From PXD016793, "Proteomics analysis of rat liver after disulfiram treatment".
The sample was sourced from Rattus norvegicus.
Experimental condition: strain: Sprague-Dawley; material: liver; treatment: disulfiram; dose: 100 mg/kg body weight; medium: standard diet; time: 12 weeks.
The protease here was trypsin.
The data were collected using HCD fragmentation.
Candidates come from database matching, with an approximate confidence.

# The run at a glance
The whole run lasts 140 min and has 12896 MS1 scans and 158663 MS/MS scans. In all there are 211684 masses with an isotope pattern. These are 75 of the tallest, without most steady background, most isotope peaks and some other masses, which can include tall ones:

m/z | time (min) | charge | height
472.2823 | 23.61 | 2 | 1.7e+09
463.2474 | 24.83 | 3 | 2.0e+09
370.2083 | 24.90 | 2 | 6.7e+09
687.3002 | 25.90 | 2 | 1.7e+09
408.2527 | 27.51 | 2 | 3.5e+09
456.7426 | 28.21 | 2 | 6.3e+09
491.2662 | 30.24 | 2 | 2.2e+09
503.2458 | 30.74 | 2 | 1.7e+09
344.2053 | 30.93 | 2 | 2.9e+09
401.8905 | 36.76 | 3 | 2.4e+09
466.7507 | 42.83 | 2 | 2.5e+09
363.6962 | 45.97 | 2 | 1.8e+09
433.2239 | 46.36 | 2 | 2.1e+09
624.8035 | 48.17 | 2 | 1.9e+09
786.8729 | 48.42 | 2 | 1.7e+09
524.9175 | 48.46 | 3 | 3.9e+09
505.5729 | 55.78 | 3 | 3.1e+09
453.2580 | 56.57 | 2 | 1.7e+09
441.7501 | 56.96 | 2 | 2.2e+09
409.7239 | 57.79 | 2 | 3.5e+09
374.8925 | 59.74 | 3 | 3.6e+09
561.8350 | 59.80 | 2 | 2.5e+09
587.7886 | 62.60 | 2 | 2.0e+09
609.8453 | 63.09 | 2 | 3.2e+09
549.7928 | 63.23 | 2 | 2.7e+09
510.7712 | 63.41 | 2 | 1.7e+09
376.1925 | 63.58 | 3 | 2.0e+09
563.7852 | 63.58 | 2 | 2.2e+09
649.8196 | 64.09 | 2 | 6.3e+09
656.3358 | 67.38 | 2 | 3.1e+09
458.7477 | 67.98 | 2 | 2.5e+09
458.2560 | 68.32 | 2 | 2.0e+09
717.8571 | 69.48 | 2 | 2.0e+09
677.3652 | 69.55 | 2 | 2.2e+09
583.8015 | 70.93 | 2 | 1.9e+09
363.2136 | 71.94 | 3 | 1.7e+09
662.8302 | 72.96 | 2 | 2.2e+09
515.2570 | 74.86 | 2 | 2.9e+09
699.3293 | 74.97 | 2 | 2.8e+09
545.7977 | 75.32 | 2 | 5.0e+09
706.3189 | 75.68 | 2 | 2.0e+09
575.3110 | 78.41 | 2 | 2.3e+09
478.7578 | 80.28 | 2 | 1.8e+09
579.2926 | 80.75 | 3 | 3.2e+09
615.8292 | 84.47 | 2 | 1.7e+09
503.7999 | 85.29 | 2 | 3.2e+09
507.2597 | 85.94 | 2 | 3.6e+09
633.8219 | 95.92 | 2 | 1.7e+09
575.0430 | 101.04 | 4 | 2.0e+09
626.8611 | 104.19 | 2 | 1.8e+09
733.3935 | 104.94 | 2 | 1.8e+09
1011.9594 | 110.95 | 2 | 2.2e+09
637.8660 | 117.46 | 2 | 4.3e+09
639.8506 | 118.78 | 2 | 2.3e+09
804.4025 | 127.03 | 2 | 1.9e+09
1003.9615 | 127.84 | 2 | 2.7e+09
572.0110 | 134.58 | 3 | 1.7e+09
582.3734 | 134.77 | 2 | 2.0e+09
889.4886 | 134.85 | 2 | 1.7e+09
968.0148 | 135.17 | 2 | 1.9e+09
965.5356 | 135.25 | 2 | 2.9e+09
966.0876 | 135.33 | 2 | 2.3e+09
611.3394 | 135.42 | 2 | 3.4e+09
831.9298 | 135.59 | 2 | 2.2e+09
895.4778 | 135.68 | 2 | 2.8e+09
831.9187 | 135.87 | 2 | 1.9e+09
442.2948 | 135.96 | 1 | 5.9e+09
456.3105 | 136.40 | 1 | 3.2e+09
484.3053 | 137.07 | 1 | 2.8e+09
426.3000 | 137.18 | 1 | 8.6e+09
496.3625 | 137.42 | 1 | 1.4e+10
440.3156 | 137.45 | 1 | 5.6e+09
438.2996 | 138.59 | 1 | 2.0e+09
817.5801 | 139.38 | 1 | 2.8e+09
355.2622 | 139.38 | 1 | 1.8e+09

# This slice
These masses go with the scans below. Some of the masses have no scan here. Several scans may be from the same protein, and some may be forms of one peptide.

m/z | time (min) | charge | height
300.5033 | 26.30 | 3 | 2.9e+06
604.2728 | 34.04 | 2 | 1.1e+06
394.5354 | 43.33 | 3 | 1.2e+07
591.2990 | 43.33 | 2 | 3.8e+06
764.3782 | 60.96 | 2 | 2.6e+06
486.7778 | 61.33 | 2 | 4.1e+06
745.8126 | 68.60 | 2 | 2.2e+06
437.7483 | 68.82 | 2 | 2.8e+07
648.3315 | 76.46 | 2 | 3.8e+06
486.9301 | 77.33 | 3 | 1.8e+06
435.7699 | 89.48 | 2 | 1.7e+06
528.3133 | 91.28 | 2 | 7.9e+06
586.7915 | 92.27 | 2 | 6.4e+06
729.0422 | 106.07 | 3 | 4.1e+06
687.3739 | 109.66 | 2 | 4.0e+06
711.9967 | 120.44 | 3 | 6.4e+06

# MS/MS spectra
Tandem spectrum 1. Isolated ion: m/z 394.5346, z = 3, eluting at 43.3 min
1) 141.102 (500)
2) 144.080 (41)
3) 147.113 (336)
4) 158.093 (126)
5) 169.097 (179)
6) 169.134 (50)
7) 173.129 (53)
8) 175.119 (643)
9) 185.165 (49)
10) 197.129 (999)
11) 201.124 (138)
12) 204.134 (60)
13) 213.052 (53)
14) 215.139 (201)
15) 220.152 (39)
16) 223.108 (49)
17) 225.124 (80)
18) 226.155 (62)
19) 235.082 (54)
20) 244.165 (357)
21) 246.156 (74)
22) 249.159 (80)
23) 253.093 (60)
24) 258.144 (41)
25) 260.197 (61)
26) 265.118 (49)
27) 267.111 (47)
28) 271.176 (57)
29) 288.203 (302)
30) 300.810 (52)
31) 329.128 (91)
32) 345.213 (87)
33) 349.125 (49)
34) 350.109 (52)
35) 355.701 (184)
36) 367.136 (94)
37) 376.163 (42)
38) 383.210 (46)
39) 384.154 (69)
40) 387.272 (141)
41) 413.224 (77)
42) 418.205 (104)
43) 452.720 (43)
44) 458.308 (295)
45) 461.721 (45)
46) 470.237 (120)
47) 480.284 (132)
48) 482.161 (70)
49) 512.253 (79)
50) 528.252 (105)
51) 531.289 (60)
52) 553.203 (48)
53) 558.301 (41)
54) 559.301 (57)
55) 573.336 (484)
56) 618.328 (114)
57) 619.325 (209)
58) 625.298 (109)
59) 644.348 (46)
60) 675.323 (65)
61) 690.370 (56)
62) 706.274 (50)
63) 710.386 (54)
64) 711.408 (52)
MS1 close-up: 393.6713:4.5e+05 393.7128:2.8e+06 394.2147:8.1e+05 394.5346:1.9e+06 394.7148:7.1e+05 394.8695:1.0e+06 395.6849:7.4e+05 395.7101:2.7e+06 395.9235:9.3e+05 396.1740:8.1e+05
What each peak is: 175.12 = y1 | 288.20 = y2 | 387.27 = y3 | 458.31 = y4 | 573.34 = y5 | 355.70 = y6²⁺ | 470.24 = y8²⁺ | 158.09 = y1-NH3 | 271.18 = y2-NH3 | 461.72 = y8-NH3²⁺ | 225.12 = b2-H2O | 706.27 = b6-H2O | 215.14 = a2 | 367.14 = internal DNH | 482.16 = internal DNHD
Possible identities:
- EIDNHDAVLR - 99%
Protein: Beta-galactoside alpha-2,6-sialyltransferase 1 (St6gal1, P13721)

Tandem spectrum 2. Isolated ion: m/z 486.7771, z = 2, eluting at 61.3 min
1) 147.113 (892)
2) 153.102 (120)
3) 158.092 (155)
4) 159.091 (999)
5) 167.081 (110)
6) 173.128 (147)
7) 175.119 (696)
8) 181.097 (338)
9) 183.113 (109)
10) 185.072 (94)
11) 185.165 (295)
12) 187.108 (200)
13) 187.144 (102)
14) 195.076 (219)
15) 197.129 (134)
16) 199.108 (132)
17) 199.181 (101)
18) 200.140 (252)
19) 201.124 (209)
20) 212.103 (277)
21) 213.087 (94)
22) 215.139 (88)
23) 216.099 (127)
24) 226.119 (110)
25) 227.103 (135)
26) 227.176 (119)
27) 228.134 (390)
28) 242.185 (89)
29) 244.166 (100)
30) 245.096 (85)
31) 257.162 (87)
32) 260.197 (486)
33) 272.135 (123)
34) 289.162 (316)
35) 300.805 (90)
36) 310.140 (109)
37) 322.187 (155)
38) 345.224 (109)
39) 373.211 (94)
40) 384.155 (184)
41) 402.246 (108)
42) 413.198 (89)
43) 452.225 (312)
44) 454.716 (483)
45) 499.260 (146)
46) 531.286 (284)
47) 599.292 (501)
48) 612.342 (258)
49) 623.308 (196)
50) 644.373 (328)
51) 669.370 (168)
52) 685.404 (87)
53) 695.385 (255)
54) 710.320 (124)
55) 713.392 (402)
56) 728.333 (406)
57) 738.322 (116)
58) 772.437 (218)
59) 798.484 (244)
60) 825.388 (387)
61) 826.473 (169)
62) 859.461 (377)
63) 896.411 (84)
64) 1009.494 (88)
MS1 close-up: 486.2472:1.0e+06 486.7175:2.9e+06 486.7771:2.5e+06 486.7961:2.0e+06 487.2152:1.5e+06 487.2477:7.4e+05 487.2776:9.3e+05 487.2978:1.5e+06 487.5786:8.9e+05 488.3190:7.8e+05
What each peak is: 175.12 = y1 | 402.25 = y3 | 531.29 = y4 | 644.37 = y5 | 772.44 = y6 | 859.46 = y7 | 201.12 = b2 | 158.09 = y1-NH3 | 183.11 = b2-H2O | 173.13 = a2
Possible identities:
- LSQLENLR - 98%
Protein: ATP synthase subunit s, mitochondrial (Dmac2l, Q5XIM4)
Apparently also in the isolation window: M[Oxidation]PEFYNR [z=2] - 245.10 = b2 | 289.16 = y2 | 452.23 = y3 | 599.29 = y4 | 728.33 = y5 | 825.39 = y6

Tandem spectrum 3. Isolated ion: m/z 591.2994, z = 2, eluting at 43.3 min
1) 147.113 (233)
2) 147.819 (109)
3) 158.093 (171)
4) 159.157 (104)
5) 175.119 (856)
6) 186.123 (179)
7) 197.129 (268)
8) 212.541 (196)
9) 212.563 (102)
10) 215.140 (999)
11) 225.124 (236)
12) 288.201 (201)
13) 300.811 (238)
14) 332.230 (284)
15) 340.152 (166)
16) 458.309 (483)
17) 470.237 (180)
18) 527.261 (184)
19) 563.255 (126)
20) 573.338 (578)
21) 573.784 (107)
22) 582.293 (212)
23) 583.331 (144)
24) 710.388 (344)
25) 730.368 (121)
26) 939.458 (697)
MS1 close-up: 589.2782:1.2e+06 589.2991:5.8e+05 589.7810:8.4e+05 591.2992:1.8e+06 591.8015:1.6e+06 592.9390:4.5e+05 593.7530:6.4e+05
Same neutral mass as scan 1, in a different charge state and at about the same time. Recurring here: that scan's y1, y2, y4, y5 and y8²⁺.
What each peak is: 175.12 = y1 | 288.20 = y2 | 458.31 = y4 | 573.34 = y5 | 710.39 = y6 | 939.46 = y8 | 470.24 = y8²⁺ | 158.09 = y1-NH3 | 225.12 = b2-H2O | 340.15 = b3-H2O | 215.14 = a2 | 582.29 = prec-H2O²⁺
Possible identities:
- EIDNHDAVLR - 99%
Protein: Beta-galactoside alpha-2,6-sialyltransferase 1 (St6gal1, P13721)

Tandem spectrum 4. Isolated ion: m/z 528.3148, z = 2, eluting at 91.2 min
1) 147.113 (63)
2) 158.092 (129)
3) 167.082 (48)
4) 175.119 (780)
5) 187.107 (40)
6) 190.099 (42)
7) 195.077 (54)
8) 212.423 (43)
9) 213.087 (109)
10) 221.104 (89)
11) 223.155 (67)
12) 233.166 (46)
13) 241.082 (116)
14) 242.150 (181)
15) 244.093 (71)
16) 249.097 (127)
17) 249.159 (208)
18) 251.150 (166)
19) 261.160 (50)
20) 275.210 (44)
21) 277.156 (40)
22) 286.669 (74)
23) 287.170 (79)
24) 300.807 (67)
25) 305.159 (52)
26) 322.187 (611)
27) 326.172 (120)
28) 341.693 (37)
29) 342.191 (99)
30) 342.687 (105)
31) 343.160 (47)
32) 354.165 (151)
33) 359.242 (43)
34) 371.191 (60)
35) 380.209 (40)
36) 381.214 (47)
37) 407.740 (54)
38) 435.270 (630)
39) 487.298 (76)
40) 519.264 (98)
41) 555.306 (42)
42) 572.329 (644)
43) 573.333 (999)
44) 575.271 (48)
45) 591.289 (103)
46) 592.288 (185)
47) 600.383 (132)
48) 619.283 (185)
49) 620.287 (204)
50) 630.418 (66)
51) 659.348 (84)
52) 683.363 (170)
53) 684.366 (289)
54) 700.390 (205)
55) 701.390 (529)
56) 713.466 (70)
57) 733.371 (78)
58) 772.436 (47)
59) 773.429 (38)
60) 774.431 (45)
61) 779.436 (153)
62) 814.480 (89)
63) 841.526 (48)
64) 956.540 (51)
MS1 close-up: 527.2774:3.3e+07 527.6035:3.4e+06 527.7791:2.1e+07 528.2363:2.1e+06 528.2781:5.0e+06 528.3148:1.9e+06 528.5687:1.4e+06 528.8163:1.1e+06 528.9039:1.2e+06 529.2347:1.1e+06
What each peak is: 175.12 = y1 | 359.24 = y3 | 487.30 = y4 | 600.38 = y5 | 713.47 = y6 | 841.53 = y7 | 343.16 = b3 | 158.09 = y1-NH3 | 187.11 = a2
Possible identities:
- VDQLLQLAR - 90%
Protein: ATP-binding cassette sub-family B member 10, mitochondrial (Abcb10, Q5FVL8)

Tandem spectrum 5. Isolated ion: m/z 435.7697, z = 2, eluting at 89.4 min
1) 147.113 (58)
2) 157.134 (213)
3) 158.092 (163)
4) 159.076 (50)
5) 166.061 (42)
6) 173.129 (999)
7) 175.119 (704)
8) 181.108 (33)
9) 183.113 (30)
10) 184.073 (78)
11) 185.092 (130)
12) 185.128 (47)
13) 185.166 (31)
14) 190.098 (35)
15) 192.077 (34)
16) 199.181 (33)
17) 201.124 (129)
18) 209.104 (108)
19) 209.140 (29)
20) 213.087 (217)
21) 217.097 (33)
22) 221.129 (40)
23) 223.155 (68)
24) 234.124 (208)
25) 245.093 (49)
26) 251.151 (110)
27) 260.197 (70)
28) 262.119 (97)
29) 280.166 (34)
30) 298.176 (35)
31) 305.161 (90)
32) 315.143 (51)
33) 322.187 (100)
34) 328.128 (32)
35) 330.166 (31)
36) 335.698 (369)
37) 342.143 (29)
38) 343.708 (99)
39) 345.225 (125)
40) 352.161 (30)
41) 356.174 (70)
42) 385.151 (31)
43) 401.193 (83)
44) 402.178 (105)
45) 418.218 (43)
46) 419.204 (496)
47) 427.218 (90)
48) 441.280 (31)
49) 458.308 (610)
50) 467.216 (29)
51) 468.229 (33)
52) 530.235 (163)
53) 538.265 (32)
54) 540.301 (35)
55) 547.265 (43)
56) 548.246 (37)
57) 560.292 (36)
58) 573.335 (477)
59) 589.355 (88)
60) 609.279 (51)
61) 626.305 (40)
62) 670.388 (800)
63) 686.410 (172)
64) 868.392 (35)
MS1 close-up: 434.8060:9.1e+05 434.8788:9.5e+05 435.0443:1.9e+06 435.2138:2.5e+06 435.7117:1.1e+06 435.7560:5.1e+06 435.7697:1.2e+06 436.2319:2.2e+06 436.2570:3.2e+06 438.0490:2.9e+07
What each peak is: 147.11 = y1 | 260.20 = y2 | 589.36 = y5 | 686.41 = y6 | 343.71 = y6²⁺ | 185.13 = b2 | 157.13 = a2
Possible identities:
- ALPSLELK - 90%
Protein: ATP synthase subunit s, mitochondrial (Dmac2l, Q5XIM4)

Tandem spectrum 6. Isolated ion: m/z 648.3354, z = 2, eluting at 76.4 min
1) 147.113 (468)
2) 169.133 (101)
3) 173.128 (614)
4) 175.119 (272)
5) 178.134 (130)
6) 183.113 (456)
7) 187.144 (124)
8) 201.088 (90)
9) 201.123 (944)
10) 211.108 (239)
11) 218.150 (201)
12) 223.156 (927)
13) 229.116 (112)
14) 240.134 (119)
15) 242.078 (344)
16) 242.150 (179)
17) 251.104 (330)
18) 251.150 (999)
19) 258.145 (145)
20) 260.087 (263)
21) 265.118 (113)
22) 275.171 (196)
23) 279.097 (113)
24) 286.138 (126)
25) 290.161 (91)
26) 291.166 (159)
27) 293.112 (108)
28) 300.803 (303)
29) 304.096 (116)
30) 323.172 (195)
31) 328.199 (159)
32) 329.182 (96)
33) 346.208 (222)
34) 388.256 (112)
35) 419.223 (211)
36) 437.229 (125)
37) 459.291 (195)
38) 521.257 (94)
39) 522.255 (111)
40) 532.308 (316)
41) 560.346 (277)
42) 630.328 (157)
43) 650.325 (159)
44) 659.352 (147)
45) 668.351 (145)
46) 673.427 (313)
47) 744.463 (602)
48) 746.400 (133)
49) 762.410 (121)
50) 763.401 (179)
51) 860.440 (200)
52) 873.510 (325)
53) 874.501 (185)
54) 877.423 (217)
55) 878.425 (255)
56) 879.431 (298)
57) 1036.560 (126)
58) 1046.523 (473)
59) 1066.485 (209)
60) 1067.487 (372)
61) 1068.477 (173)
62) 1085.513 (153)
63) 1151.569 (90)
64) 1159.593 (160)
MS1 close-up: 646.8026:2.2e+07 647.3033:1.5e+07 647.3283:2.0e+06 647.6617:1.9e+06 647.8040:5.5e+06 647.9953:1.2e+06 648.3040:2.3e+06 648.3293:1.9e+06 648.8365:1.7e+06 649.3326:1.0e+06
What each peak is: 147.11 = y1 | 218.15 = y2 | 346.21 = y3 | 459.29 = y4 | 560.35 = y5 | 673.43 = y6 | 744.46 = y7 | 873.51 = y8 | 1036.56 = y9 | 260.09 = b3 | 201.12 = y2-NH3 | 328.20 = y3-H2O | 329.18 = y3-NH3 | 242.08 = b3-H2O
Possible identities:
- GSDYEALTLQAK - 90%
Protein: Beta-galactoside alpha-2,6-sialyltransferase 1 (St6gal1, P13721)

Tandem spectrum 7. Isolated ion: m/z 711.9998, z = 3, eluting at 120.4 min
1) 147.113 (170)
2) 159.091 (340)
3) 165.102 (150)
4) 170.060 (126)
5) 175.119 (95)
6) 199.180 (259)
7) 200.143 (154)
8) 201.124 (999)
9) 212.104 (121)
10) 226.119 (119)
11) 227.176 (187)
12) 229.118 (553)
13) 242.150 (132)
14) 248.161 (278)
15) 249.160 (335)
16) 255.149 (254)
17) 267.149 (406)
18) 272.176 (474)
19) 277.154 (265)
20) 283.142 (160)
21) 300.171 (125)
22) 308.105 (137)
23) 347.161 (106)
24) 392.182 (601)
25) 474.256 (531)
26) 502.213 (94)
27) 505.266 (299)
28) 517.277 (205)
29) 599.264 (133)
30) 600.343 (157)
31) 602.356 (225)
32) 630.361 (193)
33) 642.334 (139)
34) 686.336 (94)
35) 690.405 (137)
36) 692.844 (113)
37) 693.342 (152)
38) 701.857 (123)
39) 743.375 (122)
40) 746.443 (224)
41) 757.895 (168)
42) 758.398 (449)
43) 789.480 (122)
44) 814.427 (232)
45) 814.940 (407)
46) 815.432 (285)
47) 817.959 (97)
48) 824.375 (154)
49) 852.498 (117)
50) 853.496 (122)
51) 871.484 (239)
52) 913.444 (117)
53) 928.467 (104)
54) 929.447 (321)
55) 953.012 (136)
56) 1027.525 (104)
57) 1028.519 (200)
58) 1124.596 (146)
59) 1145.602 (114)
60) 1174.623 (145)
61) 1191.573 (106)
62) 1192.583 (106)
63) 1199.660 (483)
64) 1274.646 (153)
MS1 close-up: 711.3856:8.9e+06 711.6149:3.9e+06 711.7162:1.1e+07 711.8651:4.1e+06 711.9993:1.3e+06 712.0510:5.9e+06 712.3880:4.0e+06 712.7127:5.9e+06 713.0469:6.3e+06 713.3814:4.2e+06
What each peak is: 147.11 = y1 | 746.44 = y6 | 1174.62 = y10 | 267.15 = a2
Possible identities:
- FFDSAC[Carbamidomethyl]TMGAYHPLLFEK - 60%
- something else - 40%
Protein: Beta-galactoside alpha-2,6-sialyltransferase 1 (St6gal1, P13721), if the peptide is right
Apparently also in the isolation window: DLYLILQEEYHLKPETK [z=3] - 229.12 = b2 | 248.16 = y2 | 392.18 = b3 | 474.26 = y4 | 505.27 = b4 | 852.50 = y7

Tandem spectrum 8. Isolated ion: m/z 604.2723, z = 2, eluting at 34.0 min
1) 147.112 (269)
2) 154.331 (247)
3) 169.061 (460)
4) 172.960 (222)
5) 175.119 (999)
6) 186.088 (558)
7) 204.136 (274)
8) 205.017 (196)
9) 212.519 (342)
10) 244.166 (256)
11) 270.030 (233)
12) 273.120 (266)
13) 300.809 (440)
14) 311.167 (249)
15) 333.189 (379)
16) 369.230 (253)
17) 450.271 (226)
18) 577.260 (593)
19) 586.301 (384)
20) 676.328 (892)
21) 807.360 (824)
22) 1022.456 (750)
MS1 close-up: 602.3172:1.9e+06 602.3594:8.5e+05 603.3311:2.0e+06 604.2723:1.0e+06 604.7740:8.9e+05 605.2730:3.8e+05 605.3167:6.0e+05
What each peak is: 175.12 = y1 | 333.19 = y3 | 577.26 = y5 | 676.33 = y6 | 807.36 = y7 | 1022.46 = y9 | 186.09 = b2 | 273.12 = b3 | 169.06 = b2-NH3
Possible identities:
- GQSQMVEDASR - 99%
Protein: 1-aminocyclopropane-1-carboxylate synthase-like (Accs, F1LXH1)

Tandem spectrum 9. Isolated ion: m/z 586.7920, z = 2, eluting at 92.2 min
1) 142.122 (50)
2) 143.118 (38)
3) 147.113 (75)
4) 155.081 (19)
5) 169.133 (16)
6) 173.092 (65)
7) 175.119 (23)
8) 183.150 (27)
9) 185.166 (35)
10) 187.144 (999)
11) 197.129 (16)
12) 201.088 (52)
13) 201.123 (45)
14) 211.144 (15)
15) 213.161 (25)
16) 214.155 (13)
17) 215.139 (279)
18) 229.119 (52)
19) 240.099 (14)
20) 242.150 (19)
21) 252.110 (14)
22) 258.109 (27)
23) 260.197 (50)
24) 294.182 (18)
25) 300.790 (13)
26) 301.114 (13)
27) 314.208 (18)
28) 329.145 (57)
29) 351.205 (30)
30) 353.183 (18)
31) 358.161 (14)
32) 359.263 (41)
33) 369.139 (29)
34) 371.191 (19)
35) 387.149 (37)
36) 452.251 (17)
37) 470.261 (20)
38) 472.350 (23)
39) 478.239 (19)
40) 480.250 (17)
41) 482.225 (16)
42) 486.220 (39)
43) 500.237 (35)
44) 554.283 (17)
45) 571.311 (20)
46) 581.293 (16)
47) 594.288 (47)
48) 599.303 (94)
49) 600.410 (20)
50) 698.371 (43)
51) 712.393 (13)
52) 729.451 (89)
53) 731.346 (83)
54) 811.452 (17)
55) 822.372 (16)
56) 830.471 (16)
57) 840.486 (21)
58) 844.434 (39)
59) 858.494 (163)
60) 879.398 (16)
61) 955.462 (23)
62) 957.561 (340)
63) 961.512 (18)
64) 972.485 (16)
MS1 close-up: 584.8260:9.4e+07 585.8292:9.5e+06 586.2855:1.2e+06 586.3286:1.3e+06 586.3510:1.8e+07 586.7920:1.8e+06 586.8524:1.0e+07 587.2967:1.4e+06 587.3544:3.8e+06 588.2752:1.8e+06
What each peak is: nothing assigned
Possible identities: unknown
A peptide near this m/z would explain some peaks: TIVEEQLVLK [z=2] - 147.11 = y1 | 215.14 = b2 | 260.20 = y2 | 314.21 = b3 | 359.26 = y3 | 472.35 = y4 | 600.41 = y5 | 729.45 = y6 | 858.49 = y7 | 957.56 = y8

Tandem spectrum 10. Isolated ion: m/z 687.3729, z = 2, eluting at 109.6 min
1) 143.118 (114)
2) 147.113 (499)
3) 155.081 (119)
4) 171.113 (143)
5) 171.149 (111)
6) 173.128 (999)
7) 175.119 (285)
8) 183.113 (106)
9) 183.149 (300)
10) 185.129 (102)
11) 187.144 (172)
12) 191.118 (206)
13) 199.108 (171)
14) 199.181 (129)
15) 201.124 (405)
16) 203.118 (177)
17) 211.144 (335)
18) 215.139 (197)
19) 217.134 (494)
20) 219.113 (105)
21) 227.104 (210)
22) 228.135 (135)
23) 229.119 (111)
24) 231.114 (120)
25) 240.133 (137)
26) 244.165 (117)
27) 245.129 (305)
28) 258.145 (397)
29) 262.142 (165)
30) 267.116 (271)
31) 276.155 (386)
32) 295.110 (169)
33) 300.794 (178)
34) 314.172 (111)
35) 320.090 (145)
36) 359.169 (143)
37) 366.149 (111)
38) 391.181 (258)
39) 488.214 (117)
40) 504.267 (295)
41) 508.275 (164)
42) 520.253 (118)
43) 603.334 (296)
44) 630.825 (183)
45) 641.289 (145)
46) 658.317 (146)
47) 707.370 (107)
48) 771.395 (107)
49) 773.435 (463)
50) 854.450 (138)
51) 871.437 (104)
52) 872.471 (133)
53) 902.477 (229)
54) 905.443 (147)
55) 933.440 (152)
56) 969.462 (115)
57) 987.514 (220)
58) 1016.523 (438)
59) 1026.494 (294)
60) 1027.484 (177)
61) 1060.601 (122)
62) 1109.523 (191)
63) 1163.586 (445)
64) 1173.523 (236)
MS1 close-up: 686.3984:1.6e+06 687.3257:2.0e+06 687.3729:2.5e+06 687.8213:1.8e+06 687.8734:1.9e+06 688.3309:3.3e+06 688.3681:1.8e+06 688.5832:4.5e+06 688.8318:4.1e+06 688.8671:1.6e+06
What each peak is: 147.11 = y1 | 276.16 = y2 | 391.18 = y3 | 504.27 = y4 | 603.33 = y5 | 773.44 = y7 | 902.48 = y8 | 1016.52 = y9 | 1163.59 = y10 | 630.83 = y11²⁺ | 211.14 = b2 | 658.32 = b6 | 771.40 = b7 | 258.15 = y2-H2O | 641.29 = b6-NH3 | 183.15 = a2 | 359.17 = internal PFN | 488.21 = internal PFNE
Possible identities:
- LPFNEGIVLDEK - 99%
Protein: ATP-binding cassette sub-family B member 10, mitochondrial (Abcb10, Q5FVL8)
Apparently also in the isolation window: TVM[Oxidation]GDFAQFVDK [z=2] - 201.12 = b2 | 508.28 = y4 | 707.37 = y6 | 969.46 = y8 | 1173.52 = y10

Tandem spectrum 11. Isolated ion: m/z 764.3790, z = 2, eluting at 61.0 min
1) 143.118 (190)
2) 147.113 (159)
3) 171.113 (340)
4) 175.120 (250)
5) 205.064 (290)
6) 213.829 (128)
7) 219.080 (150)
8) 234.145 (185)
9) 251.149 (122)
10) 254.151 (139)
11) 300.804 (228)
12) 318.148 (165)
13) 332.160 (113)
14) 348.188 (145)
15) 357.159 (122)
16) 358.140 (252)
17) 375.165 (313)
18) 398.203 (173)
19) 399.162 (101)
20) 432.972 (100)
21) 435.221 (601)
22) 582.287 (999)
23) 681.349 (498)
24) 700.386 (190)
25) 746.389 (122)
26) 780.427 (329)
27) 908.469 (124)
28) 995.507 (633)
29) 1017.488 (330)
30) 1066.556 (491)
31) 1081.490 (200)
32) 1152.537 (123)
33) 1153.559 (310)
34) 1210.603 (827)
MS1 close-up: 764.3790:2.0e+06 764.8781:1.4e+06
What each peak is: 147.11 = y1 | 234.15 = y2 | 348.19 = y3 | 435.22 = y4 | 582.29 = y5 | 681.35 = y6 | 780.43 = y7 | 908.47 = y8 | 995.51 = y9 | 1066.56 = y10 | 1210.60 = y12 | 171.11 = b2 | 318.15 = b3 | 375.17 = b4 | 254.15 = b3-CH4SO | 357.16 = b4-H2O | 398.20 = b5-CH4SO | 143.12 = a2 | 205.06 = internal M[Oxidation]G | 219.08 = internal AM[Oxidation]
Possible identities:
- VAM[Oxidation]GSASQVVFSNSK - 99%
Protein: Beta-galactoside alpha-2,6-sialyltransferase 1 (St6gal1, P13721)

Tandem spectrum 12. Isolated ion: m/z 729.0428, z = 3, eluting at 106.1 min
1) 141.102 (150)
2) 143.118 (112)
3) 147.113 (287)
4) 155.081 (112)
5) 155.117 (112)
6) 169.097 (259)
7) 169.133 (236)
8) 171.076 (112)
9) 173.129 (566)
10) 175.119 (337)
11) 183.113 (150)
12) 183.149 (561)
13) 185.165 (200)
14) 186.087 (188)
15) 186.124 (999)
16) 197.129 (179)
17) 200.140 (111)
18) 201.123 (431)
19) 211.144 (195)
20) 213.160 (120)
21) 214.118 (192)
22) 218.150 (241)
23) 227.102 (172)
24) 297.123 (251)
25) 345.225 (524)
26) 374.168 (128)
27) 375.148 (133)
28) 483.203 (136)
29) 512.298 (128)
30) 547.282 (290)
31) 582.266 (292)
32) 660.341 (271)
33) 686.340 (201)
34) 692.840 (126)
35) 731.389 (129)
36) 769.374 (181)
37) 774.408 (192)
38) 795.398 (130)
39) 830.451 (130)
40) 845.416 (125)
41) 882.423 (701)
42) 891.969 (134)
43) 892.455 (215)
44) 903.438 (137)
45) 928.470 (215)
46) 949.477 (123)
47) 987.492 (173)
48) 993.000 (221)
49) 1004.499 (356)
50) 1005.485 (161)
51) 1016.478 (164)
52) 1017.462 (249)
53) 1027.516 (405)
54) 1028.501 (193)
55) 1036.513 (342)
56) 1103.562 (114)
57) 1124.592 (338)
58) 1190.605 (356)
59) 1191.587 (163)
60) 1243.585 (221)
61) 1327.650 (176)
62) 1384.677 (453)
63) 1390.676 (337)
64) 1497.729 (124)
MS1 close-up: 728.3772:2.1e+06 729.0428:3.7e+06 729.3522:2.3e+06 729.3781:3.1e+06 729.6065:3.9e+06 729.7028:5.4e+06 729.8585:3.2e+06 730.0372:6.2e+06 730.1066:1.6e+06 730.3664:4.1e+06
What each peak is: 175.12 = y1 | 345.23 = y3 | 547.28 = y5 | 774.41 = y7 | 903.44 = y8 | 1004.50 = y9 | 1103.56 = y10 | 1190.61 = y11 | 1327.65 = y12 | 1384.68 = y13 | 692.84 = y13²⁺ | 891.97 = y17²⁺ | 993.00 = y19²⁺ | 1036.51 = y20²⁺ | 201.12 = b2 | 1027.52 = y20-H2O²⁺ | 183.11 = b2-H2O | 173.13 = a2 | 375.15 = internal SDTA
Possible identities:
- LSSDTALLGHSVTENLSDGLR - 99%
Protein: ATP-binding cassette sub-family B member 10, mitochondrial (Abcb10, Q5FVL8)

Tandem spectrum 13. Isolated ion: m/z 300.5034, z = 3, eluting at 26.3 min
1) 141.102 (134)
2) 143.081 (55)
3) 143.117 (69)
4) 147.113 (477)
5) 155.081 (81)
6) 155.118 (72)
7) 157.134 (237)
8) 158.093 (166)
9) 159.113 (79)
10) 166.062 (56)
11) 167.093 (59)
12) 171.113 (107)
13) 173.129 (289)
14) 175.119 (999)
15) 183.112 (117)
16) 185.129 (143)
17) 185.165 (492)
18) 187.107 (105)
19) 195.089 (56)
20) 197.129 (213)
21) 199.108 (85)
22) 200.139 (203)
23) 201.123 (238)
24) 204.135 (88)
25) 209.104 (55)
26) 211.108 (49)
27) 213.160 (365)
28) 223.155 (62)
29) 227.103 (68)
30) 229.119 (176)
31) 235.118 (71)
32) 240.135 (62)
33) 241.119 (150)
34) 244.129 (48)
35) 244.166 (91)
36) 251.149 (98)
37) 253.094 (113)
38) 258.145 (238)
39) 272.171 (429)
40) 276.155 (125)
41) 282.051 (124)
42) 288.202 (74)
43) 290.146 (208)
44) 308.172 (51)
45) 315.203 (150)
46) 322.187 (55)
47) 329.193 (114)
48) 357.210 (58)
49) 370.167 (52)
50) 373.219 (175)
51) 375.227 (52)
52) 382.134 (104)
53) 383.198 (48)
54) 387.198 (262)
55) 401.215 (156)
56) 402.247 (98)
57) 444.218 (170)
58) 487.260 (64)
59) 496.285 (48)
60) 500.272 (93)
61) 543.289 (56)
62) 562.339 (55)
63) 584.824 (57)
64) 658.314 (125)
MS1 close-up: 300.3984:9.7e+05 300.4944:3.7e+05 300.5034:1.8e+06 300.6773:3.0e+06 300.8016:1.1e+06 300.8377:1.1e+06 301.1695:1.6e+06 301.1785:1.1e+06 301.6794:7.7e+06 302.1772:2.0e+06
What each peak is: 175.12 = y1 | 290.15 = y2 | 387.20 = y3 | 444.22 = y4 | 543.29 = y5 | 658.31 = y6 | 357.21 = b3 | 158.09 = y1-NH3 | 370.17 = y3-NH3
Possible identities:
- IKDVGPDR - 99%
Protein: ATP synthase subunit s, mitochondrial (Dmac2l, Q5XIM4)

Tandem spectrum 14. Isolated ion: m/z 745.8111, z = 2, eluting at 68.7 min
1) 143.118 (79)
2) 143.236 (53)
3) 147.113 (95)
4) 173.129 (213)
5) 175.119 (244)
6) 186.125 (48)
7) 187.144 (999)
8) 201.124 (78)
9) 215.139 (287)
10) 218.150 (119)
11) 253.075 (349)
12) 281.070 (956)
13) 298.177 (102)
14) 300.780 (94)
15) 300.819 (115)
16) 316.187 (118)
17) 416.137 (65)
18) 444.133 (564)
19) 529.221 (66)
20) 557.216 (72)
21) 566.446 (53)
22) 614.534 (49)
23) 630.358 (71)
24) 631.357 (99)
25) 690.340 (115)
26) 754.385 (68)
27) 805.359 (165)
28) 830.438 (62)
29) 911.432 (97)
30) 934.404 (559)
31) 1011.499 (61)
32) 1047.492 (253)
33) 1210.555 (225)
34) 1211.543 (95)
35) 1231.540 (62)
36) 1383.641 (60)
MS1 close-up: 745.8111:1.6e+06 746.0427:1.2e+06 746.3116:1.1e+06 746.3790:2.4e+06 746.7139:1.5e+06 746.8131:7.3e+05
What each peak is: 175.12 = y1 | 690.34 = y5 | 805.36 = y6 | 934.40 = y7 | 1047.49 = y8 | 1210.56 = y9 | 281.07 = b2 | 444.13 = b3 | 557.22 = b4 | 253.08 = a2 | 416.14 = a3 | 529.22 = a4
Possible identities:
- C[Pyro-carbamidomethyl]HYIEDNC[Carbamidomethyl]LQR - 75%
- something else - 25%
Protein: ATP synthase subunit s, mitochondrial (Dmac2l, Q5XIM4), if the peptide is right

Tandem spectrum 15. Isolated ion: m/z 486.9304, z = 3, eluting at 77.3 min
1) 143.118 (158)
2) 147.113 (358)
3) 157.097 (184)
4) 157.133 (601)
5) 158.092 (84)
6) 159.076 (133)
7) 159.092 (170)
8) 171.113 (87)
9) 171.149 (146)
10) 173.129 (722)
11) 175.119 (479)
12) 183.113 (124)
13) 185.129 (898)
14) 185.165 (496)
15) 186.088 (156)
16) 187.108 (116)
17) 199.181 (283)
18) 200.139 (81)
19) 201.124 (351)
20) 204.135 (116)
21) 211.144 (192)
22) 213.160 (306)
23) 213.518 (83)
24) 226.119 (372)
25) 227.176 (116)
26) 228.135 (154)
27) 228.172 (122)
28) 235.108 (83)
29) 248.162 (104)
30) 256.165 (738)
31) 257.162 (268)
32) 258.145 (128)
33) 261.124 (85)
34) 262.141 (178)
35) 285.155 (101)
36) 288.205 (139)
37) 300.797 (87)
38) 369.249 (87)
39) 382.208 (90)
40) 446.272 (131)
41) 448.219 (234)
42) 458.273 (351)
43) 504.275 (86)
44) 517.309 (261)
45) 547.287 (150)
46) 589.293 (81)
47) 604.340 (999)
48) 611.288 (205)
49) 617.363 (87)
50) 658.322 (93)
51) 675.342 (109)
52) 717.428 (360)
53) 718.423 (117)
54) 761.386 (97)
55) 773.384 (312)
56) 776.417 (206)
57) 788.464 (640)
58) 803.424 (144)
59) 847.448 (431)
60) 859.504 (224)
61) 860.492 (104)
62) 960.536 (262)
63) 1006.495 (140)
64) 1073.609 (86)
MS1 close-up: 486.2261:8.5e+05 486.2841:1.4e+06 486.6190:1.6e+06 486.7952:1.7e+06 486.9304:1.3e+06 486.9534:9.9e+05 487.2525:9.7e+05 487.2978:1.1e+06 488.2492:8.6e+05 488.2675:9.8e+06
What each peak is: 147.11 = y1 | 262.14 = y2 | 448.22 = y3 | 547.29 = y4 | 675.34 = y5 | 1006.50 = y8 | 228.17 = b2 | 658.32 = y5-NH3 | 211.14 = b2-NH3 | 159.09 = W immonium
Possible identities:
- VKPQPSFQVWDK - 90%
Protein: Beta-galactoside alpha-2,6-sialyltransferase 1 (St6gal1, P13721)

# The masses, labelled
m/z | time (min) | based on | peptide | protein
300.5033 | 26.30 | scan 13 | IKDVGPDR | Dmac2l
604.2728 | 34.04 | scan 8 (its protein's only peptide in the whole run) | GQSQMVEDASR | Accs (rests on one peptide)
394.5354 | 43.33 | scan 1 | EIDNHDAVLR | St6gal1
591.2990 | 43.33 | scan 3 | EIDNHDAVLR | St6gal1
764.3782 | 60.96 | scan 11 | VAM[Oxidation]GSASQVVFSNSK | St6gal1
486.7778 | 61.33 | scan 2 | LSQLENLR | Dmac2l
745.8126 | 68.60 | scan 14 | C[Pyro-carbamidomethyl]HYIEDNC[Carbamidomethyl]LQR (uncertain) | Dmac2l, if the peptide is right
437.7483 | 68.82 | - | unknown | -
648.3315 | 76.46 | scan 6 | GSDYEALTLQAK | St6gal1
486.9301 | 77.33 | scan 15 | VKPQPSFQVWDK | St6gal1
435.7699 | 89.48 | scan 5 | ALPSLELK | Dmac2l
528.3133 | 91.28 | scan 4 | VDQLLQLAR | Abcb10
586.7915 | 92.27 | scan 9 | unknown | -
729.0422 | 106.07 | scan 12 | LSSDTALLGHSVTENLSDGLR | Abcb10
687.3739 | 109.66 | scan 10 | LPFNEGIVLDEK | Abcb10
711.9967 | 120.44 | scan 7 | FFDSAC[Carbamidomethyl]TMGAYHPLLFEK (uncertain) | St6gal1, if the peptide is right

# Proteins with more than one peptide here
- Scans 1, 3, 6, 11 and 15: 4 peptides of Beta-galactoside alpha-2,6-sialyltransferase 1 (St6gal1, P13721). These scans cover residues 29-40, 51-65, 84-95 and 198-207 of its 403 residues. Scan 7 may belong here too.
- Scans 2, 5 and 13: 3 peptides of ATP synthase subunit s, mitochondrial (Dmac2l, Q5XIM4). These scans cover residues 42-49, 130-137 and 189-196 of its 200 residues. Scan 14 may belong here too.
- Scans 4, 10 and 12: 3 peptides of ATP-binding cassette sub-family B member 10, mitochondrial (Abcb10, Q5FVL8). These scans cover residues 240-260, 346-354 and 440-451 of its 715 residues.